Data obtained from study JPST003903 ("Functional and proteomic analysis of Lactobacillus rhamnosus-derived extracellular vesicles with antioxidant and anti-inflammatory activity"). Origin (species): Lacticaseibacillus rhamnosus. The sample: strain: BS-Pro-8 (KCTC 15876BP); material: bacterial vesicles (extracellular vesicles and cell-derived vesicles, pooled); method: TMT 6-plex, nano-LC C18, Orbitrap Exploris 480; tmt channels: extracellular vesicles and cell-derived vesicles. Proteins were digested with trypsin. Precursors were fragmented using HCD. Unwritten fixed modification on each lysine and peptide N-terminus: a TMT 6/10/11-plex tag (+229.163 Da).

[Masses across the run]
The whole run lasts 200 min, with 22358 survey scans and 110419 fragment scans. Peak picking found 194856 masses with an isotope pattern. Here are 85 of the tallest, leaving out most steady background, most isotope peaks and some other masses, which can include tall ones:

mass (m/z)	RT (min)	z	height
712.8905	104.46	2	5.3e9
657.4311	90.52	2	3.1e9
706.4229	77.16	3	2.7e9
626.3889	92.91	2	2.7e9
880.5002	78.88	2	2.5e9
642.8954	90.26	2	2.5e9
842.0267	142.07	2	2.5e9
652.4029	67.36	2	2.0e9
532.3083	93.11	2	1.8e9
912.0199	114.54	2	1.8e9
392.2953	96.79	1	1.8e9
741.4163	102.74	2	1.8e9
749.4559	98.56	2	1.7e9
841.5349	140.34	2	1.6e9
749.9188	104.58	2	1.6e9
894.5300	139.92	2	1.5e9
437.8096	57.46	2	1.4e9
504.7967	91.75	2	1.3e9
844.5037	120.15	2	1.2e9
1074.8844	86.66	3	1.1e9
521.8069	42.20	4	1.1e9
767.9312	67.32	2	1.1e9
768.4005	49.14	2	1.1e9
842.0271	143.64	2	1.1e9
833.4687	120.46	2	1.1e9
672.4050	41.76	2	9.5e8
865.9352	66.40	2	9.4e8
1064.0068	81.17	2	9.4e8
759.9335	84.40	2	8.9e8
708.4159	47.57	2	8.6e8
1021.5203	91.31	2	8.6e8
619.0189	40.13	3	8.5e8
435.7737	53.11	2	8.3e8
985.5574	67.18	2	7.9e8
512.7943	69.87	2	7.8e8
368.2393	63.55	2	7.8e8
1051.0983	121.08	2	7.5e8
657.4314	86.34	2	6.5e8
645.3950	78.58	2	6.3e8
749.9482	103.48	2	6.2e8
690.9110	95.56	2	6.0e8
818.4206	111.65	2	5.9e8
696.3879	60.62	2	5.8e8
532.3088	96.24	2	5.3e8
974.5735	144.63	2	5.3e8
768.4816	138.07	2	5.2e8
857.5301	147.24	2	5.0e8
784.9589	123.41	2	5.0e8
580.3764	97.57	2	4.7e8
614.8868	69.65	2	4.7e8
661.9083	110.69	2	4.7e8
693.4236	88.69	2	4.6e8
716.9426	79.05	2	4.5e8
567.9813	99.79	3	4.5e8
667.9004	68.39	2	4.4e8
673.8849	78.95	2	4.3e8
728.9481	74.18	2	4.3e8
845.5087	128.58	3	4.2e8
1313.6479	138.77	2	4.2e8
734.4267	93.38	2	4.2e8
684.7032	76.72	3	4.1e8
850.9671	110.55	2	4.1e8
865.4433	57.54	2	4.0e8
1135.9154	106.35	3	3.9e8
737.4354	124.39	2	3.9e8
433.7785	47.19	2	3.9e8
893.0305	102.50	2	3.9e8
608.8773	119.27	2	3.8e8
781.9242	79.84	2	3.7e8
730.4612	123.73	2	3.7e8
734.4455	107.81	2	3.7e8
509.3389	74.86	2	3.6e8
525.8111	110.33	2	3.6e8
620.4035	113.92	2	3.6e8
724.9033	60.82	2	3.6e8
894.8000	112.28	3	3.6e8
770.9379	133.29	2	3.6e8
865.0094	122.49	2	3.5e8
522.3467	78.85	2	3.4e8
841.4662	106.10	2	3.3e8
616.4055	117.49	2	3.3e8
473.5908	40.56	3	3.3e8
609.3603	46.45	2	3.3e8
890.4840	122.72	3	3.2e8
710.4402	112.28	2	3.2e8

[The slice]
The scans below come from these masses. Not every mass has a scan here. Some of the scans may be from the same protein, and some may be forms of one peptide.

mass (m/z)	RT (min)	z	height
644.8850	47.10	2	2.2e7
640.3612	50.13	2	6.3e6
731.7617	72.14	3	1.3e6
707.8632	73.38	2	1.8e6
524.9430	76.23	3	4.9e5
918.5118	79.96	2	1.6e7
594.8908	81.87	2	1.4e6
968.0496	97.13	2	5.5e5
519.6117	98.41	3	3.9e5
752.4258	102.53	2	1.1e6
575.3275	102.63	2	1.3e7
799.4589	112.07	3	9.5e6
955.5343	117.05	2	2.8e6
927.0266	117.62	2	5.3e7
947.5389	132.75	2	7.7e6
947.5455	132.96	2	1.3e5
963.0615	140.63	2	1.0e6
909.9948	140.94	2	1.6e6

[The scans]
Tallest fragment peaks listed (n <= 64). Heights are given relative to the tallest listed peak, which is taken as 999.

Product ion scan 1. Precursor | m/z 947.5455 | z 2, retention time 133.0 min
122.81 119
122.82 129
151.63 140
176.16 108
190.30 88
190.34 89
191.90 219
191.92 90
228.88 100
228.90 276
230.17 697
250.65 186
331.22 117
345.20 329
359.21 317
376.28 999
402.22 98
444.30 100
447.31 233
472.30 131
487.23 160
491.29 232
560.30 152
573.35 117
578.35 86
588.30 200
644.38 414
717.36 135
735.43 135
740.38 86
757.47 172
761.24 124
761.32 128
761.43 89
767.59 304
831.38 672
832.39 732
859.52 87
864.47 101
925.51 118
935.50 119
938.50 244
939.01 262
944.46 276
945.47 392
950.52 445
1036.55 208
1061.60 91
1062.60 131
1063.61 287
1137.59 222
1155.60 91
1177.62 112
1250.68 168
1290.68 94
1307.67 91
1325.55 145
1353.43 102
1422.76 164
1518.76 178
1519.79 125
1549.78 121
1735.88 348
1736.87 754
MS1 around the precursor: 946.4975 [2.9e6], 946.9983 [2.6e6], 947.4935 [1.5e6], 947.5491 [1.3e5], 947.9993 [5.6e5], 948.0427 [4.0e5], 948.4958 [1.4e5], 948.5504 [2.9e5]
Ions assigned: y1 376.28; whole tag 230.17; b4 644.38; b1 359.21; precursor-17(2+) 939.01; y2 491.29; y8 1137.59; y7 1036.55; b12 1518.76; b5 757.47; y9 1250.68; y11 1422.76; y8-18(2+) 560.30; y4 735.43; b2 472.30; y6 935.50; b3 573.35; a1 331.22; y5 864.47; a2 444.30; b10 1290.68
Top hit: EITALTTAEMLDK [fairly confident, 90%]

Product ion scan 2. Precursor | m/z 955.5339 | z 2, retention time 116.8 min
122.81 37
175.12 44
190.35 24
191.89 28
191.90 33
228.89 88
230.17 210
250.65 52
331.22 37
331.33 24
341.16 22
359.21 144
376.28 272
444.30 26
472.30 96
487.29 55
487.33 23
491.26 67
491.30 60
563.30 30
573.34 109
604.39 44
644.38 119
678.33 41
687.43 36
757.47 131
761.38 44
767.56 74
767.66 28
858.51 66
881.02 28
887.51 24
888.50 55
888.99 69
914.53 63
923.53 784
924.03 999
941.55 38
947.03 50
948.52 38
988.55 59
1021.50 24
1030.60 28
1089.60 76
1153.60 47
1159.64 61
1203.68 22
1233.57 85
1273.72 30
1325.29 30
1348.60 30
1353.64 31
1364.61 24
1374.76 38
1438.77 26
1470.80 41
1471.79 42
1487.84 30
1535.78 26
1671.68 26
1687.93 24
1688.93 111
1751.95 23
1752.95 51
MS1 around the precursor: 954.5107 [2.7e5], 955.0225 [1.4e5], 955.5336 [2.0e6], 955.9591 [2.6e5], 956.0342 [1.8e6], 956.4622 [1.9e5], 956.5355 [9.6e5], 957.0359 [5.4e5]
Relative to scan 1, the neutral mass is about 15.98 Da heavier. The peaks in common include scan 1's b1, b2, b3, b4, b5, y1 and y2.
Ions assigned: precursor-64(2+) isotope 924.03; precursor-64(2+) 923.53; y1 376.28; whole tag 230.17; b1 359.21; b5 757.47; b4 644.38; b3 573.34; b2 472.30; y8-64 1089.60; b6 858.51; b9 1159.64; y2 491.30; y7-64 988.55; y8 1153.60; y3 604.39; b12-64 isotope 1471.79; b12-64 1470.80; b7-18 941.55; y11-64 1374.76; a1 331.22; y4-64 687.43; y12-64 1487.84; y10-64 1273.72; b8 1030.60; a2 444.30; y11 1438.77; y6-64 887.51
Top hit: EITALTTAEM[Oxidation]LDK [confident, 99%]

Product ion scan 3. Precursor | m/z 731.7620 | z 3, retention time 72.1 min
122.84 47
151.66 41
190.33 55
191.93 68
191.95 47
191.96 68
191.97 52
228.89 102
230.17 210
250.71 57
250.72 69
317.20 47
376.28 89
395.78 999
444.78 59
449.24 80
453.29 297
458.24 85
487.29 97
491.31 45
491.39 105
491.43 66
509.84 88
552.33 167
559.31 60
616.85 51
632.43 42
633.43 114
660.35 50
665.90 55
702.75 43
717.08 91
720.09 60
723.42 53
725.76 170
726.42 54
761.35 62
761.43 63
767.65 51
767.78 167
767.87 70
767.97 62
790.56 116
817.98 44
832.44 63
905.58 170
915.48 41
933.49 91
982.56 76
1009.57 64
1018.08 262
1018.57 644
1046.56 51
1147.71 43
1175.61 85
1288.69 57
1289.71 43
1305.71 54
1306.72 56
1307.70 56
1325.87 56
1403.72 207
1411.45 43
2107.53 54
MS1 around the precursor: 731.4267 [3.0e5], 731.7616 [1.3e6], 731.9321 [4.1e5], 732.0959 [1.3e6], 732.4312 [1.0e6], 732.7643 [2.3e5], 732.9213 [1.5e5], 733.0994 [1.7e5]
Ions assigned: y3(2+) 395.78; a9 1018.57; y4(2+) 453.29; whole tag 230.17; b12 1403.72; y4 905.58; precursor-18(3+) 725.76; y3 790.56; b8 933.49; y1 376.28; y5(2+) 509.84; b10 1175.61; b7 832.44; b4 559.31; y4-17(2+) 444.78; b11 1288.69; b9 1046.56; b5 660.35; b1 317.20; y11(2+) 817.98; y6 1147.71; b8-18 915.48
Top hit: SGNATATTIELN[Deamidated]GKK [confident, 99%]

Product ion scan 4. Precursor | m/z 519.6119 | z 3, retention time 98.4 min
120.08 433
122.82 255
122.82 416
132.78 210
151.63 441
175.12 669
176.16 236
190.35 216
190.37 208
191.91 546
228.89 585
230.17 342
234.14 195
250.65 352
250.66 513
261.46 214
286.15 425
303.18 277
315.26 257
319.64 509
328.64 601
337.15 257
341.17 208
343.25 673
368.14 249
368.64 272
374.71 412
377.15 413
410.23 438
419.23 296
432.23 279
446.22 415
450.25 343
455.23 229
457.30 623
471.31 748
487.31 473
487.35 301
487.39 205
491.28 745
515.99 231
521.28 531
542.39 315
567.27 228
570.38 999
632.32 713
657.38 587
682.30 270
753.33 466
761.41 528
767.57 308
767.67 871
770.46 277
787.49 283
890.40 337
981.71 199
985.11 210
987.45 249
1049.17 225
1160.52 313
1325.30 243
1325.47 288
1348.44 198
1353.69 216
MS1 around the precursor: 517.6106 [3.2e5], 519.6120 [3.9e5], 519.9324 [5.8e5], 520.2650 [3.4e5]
Ions assigned: b3 570.38; b1 343.25; y1 175.12; b2 457.30; y6 753.33; imm. F 120.08; whole tag 230.17; y7 890.40; a3 542.39; y5 682.30; a1 315.26; y8 987.45; y4 567.27
Top hit: INLPHADNMFR [confident, 99%]

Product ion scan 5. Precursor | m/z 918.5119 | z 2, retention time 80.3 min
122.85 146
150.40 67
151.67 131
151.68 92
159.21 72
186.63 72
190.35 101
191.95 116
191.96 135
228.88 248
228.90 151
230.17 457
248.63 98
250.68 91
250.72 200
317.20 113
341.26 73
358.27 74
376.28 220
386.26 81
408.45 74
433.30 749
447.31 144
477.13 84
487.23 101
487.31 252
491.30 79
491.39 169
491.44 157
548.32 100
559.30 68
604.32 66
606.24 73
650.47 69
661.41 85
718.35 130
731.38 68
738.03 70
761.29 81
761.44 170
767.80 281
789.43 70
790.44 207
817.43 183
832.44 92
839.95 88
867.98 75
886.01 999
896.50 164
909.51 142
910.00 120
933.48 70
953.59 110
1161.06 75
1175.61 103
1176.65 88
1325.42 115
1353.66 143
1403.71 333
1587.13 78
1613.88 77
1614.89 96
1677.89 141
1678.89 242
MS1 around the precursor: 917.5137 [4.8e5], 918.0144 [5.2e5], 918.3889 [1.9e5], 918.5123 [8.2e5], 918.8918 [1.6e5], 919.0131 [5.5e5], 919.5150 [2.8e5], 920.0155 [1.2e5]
Relative to scan 3, the neutral mass is about 357.25 Da lighter. Shared peaks include scan 3's b1, b4, b7, b8, b10, b12 and y1. Shifted by that mass: that scan's y3 to 433.30 (y2 here), y4 to 548.32 (y3 here), y6 to 790.44 (y5 here).
Ions assigned: y2 433.30; whole tag 230.17; b12 1403.71; y1 376.28; y5 790.44; precursor-18(2+) 909.51; precursor-17(2+) 910.00; b1 317.20; b10 1175.61; y3 548.32; b7 832.44; y9 1176.65; y4 661.41; y1-18 358.27; b8 933.48; b4 559.30; b6 731.38
Top hit: SGNATATTIELN[Deamidated]GK [confident, 99%]

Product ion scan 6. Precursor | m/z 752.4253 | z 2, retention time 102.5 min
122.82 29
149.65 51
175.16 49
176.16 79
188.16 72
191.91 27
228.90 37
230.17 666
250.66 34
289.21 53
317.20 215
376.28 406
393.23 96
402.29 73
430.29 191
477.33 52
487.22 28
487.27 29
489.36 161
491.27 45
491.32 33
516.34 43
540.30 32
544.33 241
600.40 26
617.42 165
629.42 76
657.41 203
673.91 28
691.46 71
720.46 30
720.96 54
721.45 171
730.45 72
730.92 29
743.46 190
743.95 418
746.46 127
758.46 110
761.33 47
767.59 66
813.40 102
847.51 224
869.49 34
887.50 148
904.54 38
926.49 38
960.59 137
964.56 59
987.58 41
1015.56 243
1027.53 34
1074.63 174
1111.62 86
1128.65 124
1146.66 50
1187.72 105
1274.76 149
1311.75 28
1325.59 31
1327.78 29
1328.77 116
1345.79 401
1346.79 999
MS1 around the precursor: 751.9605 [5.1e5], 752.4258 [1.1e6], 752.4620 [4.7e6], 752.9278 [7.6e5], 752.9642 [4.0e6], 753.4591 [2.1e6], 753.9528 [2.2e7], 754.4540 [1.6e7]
Ions assigned: whole tag 230.17; y1 376.28; b5 813.40; b1 393.23; y8 1111.62; y4 691.46; y7 964.56; y2 477.33; b6 926.49; b7 1027.53; b2 540.30
Top hit: YFGTDLTTK [fairly confident, 90%]
Probable co-eluting peptide: SLNLTEQLK, 2+, precursor 752.46. Ions: b2 430.29; y2 489.36; b3 544.33; y3 617.42; b4 657.41; y4 746.46; b5 758.46; y5 847.51; b6 887.50; y6 960.59; b7 1015.56; y7 1074.63; b8 1128.65; y8 1187.72

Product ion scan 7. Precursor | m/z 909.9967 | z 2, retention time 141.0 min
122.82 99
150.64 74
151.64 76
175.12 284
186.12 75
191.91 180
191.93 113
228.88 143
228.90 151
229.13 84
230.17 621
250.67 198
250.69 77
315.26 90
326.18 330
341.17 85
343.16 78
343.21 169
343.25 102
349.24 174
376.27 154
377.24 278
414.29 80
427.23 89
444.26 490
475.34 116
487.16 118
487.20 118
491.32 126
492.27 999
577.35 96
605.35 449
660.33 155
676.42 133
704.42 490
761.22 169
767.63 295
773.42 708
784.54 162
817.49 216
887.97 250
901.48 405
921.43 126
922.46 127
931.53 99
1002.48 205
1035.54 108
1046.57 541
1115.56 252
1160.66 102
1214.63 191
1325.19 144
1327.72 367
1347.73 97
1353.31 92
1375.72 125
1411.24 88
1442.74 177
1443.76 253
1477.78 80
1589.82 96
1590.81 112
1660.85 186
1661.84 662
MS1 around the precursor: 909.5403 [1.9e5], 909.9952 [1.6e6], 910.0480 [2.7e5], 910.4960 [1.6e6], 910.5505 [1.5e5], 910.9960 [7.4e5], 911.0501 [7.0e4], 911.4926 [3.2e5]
Ions assigned: b2 492.27; y7 773.42; whole tag 230.17; b7 1046.57; b4 704.42; y4 444.26; b3 605.35; precursor-17(2+) 901.48; y12 1327.72; y3-17 326.18; y1 175.12; b1 377.24; y10 1115.56; b5 817.49; y9 1002.48; y11 1214.63; y13 1442.74; a1 349.24; y3 343.21; y6 660.33; a4 676.42; b10 1375.72; b6 931.53; a10 1347.73; a3 577.35; y4-17 427.23; y2-17 229.13; internal LND 343.16
Top hit: FDLVLNDISETPAR [confident, 99%]

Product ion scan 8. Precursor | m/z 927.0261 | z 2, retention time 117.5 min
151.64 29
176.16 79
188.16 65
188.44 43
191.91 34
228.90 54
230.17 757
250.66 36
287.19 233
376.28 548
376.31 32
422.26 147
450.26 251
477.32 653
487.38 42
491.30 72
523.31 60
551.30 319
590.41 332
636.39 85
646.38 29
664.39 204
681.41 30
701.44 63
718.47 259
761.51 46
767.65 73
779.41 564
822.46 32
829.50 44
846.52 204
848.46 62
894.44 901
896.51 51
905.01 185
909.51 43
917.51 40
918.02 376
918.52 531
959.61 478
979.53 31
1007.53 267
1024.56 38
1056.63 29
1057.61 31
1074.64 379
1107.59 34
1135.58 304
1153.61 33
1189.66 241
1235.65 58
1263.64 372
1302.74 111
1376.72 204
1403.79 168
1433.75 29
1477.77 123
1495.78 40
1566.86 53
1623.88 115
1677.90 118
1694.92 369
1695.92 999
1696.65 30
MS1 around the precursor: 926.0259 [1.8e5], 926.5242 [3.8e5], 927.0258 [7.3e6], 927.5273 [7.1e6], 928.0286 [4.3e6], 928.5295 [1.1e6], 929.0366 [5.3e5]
Ions assigned: b6 894.44; whole tag 230.17; y2 477.32; b5 779.41; y1 376.28; precursor-17(2+) 918.52; y6 959.61; y7 1074.64; precursor-18(2+) 918.02; b9 1263.64; y3 590.41; b3 551.30; b8 1135.58; b7 1007.53; y4 718.47; b2 450.26; y8 1189.66; b1 287.19; b10 1376.72; b4 664.39; y5 846.52; y10 1403.79; a2 422.26; b11 1477.77; y9 1302.74; a4 636.39; y4-17 701.44; a3 523.31; a9 1235.65; y11 1566.86; y5-17 829.50; a8 1107.59; y7-17 1057.61; a7 979.53; b4-18 646.38; y7-18 1056.63
Top hit: GYTIDDLQQITK [confident, 99%]

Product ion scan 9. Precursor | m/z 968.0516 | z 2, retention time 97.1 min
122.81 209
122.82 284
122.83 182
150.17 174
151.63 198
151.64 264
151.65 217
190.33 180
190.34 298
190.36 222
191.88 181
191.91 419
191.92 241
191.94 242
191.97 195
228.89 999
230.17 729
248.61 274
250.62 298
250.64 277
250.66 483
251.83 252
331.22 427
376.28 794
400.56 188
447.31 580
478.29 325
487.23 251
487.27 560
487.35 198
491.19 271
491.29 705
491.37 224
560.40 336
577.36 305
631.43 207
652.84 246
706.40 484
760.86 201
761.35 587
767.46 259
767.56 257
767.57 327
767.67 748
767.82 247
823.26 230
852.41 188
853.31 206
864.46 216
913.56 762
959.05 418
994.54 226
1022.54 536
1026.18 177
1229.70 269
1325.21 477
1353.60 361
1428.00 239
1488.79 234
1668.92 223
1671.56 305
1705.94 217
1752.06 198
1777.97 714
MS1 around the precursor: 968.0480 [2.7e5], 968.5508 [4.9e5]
Ions assigned: y1 376.28; y7 913.56; whole tag 230.17; y2 447.31; b8 1022.54; b4 706.40; b1 331.22; precursor-18(2+) 959.05; y3 560.40; b2 478.29; b3 577.36; y11 1229.70; b13 1488.79; a8 994.54; b6 864.46; y4 631.43
Top hit: TFVEGTGTPNAALAK [confident, 99%]

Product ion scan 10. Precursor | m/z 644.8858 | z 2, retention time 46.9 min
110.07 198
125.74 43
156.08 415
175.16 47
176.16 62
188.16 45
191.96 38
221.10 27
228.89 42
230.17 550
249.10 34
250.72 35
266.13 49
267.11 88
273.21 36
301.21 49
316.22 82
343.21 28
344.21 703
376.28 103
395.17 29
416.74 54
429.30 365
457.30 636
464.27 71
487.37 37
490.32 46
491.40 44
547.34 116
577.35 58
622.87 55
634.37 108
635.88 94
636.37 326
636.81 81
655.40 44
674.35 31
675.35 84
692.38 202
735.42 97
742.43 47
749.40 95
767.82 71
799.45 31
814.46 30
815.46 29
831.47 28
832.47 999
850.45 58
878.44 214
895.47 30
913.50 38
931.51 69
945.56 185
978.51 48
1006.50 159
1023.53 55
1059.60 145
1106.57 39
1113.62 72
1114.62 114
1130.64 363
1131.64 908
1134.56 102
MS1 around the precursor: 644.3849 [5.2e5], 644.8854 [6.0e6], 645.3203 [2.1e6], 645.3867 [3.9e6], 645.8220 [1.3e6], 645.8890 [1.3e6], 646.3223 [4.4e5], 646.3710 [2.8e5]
Ions assigned: y6 832.47; b1 344.21; b2 457.30; whole tag 230.17; a2 429.30; precursor-17(2+) 636.37; y7 945.56; y3 547.34; y4 634.37; y1 376.28; y5 735.42; precursor-18(2+) 635.88; a1 316.22; y6(2+) 416.74; b5 742.43; y2 490.32; b4 655.40; b7 913.50; b6 799.45; y6-18 814.46
Top hit: NLPTSGNK [confident, 99%]
Probable co-eluting peptide: AYLDGEQQH, 2+, precursor 645.32. Ions: y1 156.08; b2 464.27; b3 577.35; b4 692.38; b5 749.40; b6 878.44; b7 1006.50; b8 1134.56

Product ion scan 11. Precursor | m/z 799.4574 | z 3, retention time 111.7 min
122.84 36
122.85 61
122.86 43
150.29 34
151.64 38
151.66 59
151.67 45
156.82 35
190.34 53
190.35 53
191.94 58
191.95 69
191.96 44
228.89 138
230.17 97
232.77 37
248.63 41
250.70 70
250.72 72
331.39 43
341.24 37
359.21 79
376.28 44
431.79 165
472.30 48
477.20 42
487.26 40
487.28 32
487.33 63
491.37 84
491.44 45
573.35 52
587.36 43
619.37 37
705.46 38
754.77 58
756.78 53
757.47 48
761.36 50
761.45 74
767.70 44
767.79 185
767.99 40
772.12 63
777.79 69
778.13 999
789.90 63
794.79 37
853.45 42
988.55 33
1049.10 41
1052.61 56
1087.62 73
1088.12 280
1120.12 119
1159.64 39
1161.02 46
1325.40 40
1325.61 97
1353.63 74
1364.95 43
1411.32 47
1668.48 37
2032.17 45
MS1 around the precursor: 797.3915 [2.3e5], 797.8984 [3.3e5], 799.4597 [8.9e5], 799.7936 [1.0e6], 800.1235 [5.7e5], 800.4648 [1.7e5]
Compared with scan 2, this peptide measures about 486.30 Da heavier. Shared peaks include that scan's b1, b2, b3, b5, b9 and y1.
Ions assigned: precursor-64(3+) 778.13; y3(2+) 431.79; whole tag 230.17; b1 359.21; b3 573.35; b2 472.30; b5 757.47; y1 376.28; y6-64(2+) 587.36; b9 1159.64; y6(2+) 619.37
Top hit: EITALTTAEM[Oxidation]LDKEK [fairly confident, 90%]

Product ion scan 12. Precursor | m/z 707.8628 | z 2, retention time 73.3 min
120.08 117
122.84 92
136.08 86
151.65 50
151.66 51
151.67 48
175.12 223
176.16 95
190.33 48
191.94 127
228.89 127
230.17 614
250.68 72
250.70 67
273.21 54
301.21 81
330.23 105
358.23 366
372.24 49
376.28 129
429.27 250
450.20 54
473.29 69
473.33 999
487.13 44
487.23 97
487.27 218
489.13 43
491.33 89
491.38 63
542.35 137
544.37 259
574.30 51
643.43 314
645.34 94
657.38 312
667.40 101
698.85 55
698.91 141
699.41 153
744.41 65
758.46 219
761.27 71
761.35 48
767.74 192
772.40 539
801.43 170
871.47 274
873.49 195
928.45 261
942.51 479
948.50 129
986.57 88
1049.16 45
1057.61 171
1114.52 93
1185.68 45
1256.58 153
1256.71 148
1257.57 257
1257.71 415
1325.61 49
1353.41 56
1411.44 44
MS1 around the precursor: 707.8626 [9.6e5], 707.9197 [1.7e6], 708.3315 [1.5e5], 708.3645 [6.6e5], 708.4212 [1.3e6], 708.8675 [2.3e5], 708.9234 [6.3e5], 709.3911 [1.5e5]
Ions assigned: whole tag 230.17; y8 928.45; y1 175.12; b3 487.27; b7 801.43; b8 948.50; imm. F 120.08; b5 645.34; y10 1114.52; imm. Y 136.08; b1 301.21; b6 744.41; y3-17 450.20; a1 273.21; b4 574.30; b2 372.24
Top hit: AADSAVGFYER [confident, 99%]
Probable co-eluting peptide: QALDDVAPK, 2+, precursor 707.92. Ions: y1 376.28; b2 429.27; y2 473.33; b3 542.35; y3 544.37; y4 643.43; b4 657.38; y5 758.46; b5 772.40; b6 871.47; y6 873.49; b7 942.51; y7 986.57; y8 1057.61

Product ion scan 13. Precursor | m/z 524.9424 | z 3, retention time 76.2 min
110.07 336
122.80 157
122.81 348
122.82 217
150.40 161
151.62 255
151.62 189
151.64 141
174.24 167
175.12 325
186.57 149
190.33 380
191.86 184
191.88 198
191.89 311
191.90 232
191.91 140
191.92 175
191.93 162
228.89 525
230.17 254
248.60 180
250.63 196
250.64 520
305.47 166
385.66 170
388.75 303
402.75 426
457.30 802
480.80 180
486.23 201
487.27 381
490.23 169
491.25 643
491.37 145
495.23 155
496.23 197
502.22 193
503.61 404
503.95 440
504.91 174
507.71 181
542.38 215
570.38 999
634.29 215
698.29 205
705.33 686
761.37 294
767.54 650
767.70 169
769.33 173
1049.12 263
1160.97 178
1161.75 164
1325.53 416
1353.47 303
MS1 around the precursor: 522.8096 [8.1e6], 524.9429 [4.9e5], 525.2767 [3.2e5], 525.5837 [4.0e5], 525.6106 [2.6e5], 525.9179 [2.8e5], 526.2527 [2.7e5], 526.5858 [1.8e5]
Compared with scan 4, the neutral mass is about 15.99 Da heavier. Recurring here: scan 4's b2, b3 and y1. Shifted by that mass: that scan's y5 to 698.29, y6 to 769.33.
Ions assigned: b3 570.38; b2 457.30; y6-64 705.33; precursor-64(3+) isotope 503.95; b5(2+) 402.75; precursor-64(3+) 503.61; b7-17(2+) 487.27; imm. H 110.07; y1 175.12; whole tag 230.17; a3 542.38; y5-64 634.29; y5 698.29; y8(2+) 502.22; y6 769.33
Top hit: INLPHADNM[Oxidation]FR [fairly confident, 95%]

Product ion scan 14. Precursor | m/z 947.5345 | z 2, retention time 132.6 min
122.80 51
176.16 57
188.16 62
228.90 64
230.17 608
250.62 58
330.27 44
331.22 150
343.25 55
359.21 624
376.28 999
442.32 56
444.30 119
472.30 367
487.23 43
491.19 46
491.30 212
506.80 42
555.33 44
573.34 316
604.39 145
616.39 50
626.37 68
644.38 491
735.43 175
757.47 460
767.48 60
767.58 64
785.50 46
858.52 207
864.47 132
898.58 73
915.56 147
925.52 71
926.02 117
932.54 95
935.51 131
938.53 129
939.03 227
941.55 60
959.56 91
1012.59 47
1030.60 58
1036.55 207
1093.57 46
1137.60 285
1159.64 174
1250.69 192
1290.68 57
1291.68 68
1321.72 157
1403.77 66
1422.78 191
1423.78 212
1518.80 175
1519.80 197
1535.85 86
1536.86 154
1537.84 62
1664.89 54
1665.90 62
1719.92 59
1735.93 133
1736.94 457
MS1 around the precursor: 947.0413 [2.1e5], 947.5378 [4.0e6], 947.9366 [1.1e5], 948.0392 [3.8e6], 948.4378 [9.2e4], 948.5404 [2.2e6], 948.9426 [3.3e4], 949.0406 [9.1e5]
Same precursor as scan 1 and at about the same time. Recurring here: scan 1's y2, y4, y5, y6, y7, y8, y9 and y11.
Ions assigned: y1 376.28; b1 359.21; whole tag 230.17; b4 644.38; b5 757.47; b2 472.30; b3 573.34; y8 1137.60; precursor-18(2+) isotope 939.03; y11 isotope 1423.78; y2 491.30; y7 1036.55; b6 858.52; b12 isotope 1519.80; y9 1250.69; y11 1422.78; y4 735.43; b12 1518.80; b9 1159.64; y10 1321.72; y12 isotope 1536.86; a1 331.22; y3 604.39; y5 864.47; y6 935.51; precursor-18(2+) 938.53; a2 444.30; b7 959.56; y12 1535.85; b4-18 626.37; b10 isotope 1291.68; b11 1403.77; b7-18 941.55; b8 1030.60; b10 1290.68; a4 616.39; b8-18 1012.59; b3-18 555.33
Top hit: EITALTTAEMLDK [confident, 99%]

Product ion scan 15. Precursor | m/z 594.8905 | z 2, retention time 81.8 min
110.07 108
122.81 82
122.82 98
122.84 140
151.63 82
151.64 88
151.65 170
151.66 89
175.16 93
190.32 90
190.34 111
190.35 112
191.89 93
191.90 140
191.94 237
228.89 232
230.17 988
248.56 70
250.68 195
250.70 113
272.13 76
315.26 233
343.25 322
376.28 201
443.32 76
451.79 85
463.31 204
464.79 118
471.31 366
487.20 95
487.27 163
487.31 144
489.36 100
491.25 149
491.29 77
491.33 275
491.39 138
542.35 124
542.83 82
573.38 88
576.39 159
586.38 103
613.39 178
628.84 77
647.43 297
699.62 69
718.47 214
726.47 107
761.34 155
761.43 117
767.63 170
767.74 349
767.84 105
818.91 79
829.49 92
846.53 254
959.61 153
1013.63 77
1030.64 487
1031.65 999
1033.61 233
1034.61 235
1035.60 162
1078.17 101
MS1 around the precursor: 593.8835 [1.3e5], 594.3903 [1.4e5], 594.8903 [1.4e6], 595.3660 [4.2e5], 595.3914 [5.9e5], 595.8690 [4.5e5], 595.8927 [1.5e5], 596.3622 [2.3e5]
Ions assigned: whole tag 230.17; b2 471.31; b1 343.25; y4 647.43; y6 846.53; a1 315.26; y5 718.47; y2 463.31; y1 376.28; b4 613.39; y3 576.39; b3 542.35; b5 726.47; precursor-17(2+) 586.38; y6-17 829.49; a2 443.32
Top hit: LQAALSK [confident, 99%]

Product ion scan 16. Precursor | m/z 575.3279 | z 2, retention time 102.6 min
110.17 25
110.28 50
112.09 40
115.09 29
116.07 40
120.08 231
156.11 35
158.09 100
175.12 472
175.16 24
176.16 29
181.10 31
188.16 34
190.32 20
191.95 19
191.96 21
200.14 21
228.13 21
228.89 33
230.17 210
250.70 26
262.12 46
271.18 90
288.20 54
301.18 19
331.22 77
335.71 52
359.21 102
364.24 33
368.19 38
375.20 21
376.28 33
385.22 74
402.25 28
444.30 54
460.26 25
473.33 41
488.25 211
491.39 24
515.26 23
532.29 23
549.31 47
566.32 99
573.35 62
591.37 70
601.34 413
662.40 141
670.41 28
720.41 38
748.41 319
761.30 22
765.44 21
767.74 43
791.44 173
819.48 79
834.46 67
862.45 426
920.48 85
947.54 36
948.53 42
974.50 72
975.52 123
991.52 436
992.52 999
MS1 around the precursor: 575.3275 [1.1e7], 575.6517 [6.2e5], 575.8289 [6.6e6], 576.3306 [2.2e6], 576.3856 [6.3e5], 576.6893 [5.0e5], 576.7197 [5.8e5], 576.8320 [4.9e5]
Ions assigned: y1 175.12; b5 862.45; b3 601.34; b4 748.41; imm. F 120.08; b2 488.25; whole tag 230.17; y6 791.44; y5 662.40; b1 359.21; y1-17 158.09; precursor-18(2+) 566.32; y2-17 271.18; a1 331.22; y3-17 385.22; a5 834.46; a3 573.35; y2 288.20; y4 549.31; internal FN 262.12; imm. R-17 112.09; a4 720.41; y3 402.25; a2 460.26; y4-17 532.29; internal NL-28 200.14; internal LFN 375.20; internal NL 228.13
Top hit: EELFNLR [confident, 99%]

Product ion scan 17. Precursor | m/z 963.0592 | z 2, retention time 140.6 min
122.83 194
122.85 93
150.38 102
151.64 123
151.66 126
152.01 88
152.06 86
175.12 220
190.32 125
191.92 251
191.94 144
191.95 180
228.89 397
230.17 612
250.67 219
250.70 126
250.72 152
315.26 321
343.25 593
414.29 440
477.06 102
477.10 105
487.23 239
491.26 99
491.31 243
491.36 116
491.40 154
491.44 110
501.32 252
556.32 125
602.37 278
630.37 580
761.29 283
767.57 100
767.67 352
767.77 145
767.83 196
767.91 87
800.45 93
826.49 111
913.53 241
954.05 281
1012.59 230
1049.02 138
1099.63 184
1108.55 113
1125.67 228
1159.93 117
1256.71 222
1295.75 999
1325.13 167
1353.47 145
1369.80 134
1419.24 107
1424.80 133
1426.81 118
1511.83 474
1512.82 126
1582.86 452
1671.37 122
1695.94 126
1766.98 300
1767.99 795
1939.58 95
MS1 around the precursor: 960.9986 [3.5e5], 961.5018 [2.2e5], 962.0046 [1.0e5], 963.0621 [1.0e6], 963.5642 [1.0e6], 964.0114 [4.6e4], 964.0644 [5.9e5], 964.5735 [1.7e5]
Ions assigned: y12 1295.75; whole tag 230.17; b1 343.25; b4 630.37; y14 1511.83; y15 1582.86; b2 414.29; a1 315.26; precursor-18(2+) 954.05; a4 602.37; b3 501.32; b7 913.53; b8 1012.59; b9 1125.67; b10 1256.71; y1 175.12; y10 1099.63; b11 1369.80; y13 1424.80; y5 556.32; b12 1426.81; b6 826.49; y7 800.45
Top hit: LASEPVSVLMLGPQVR [confident, 99%]

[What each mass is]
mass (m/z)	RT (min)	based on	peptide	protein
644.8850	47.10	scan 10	NLPTSGNK	Helix-turn-helix domain-containing protein (A0A7Y7UIR2)
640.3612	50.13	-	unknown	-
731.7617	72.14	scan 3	SGNATATTIELN[Deamidated]GKK	Helix-turn-helix domain-containing protein (A0A7Y7UIR2)
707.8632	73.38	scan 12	AADSAVGFYER	GNAT family N-acetyltransferase (A0A5P5ZC34)
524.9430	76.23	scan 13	INLPHADNM[Oxidation]FR	GNAT family N-acetyltransferase (A0A5P5ZC34)
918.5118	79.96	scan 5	SGNATATTIELN[Deamidated]GK	Helix-turn-helix domain-containing protein (A0A7Y7UIR2)
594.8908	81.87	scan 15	LQAALSK	Amino acid ABC transporter substrate-binding protein (A0A180AK48)
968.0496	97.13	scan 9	TFVEGTGTPNAALAK	Amino acid ABC transporter substrate-binding protein (A0A180AK48)
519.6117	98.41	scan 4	INLPHADNMFR	GNAT family N-acetyltransferase (A0A5P5ZC34)
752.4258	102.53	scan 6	YFGTDLTTK	Amino acid ABC transporter substrate-binding protein (A0A180AK48)
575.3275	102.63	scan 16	EELFNLR	rpmC
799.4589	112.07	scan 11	EITALTTAEM[Oxidation]LDKEK	rpmC
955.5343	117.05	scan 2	EITALTTAEM[Oxidation]LDK	rpmC
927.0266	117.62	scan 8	GYTIDDLQQITK	Helix-turn-helix domain-containing protein (A0A7Y7UIR2)
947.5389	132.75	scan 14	EITALTTAEMLDK	rpmC
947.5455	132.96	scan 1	EITALTTAEMLDK	rpmC
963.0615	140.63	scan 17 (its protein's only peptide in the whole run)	LASEPVSVLMLGPQVR	PTS sugar transporter subunit IIB (A0A0J6TX62) (rests on one peptide)
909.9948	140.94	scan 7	FDLVLNDISETPAR	Amino acid ABC transporter substrate-binding protein (A0A180AK48)

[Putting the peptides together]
- Scans 1, 2, 11, 14 and 16: 3 peptides of Large ribosomal subunit protein uL29 (rpmC, J7MAZ9). These scans cover residues 5-19 and 23-29 of its 64 residues.
- Scans 3, 5, 8 and 10: 4 peptides of Helix-turn-helix domain-containing protein (HWN39_03590, A0A7Y7UIR2). These scans cover residues 16-27, 216-223 and 270-284 of its 311 residues.
- Scans 4, 12 and 13: 2 peptides of GNAT family N-acetyltransferase (BWR10_06860, A0A5P5ZC34). These scans cover residues 106-127 of its 132 residues.
- Scans 6, 7, 9 and 15: 4 peptides of Amino acid ABC transporter substrate-binding protein (BWR10_02570, A0A180AK48). These scans cover residues 103-116, 152-166, 238-244 and 262-270 of its 270 residues.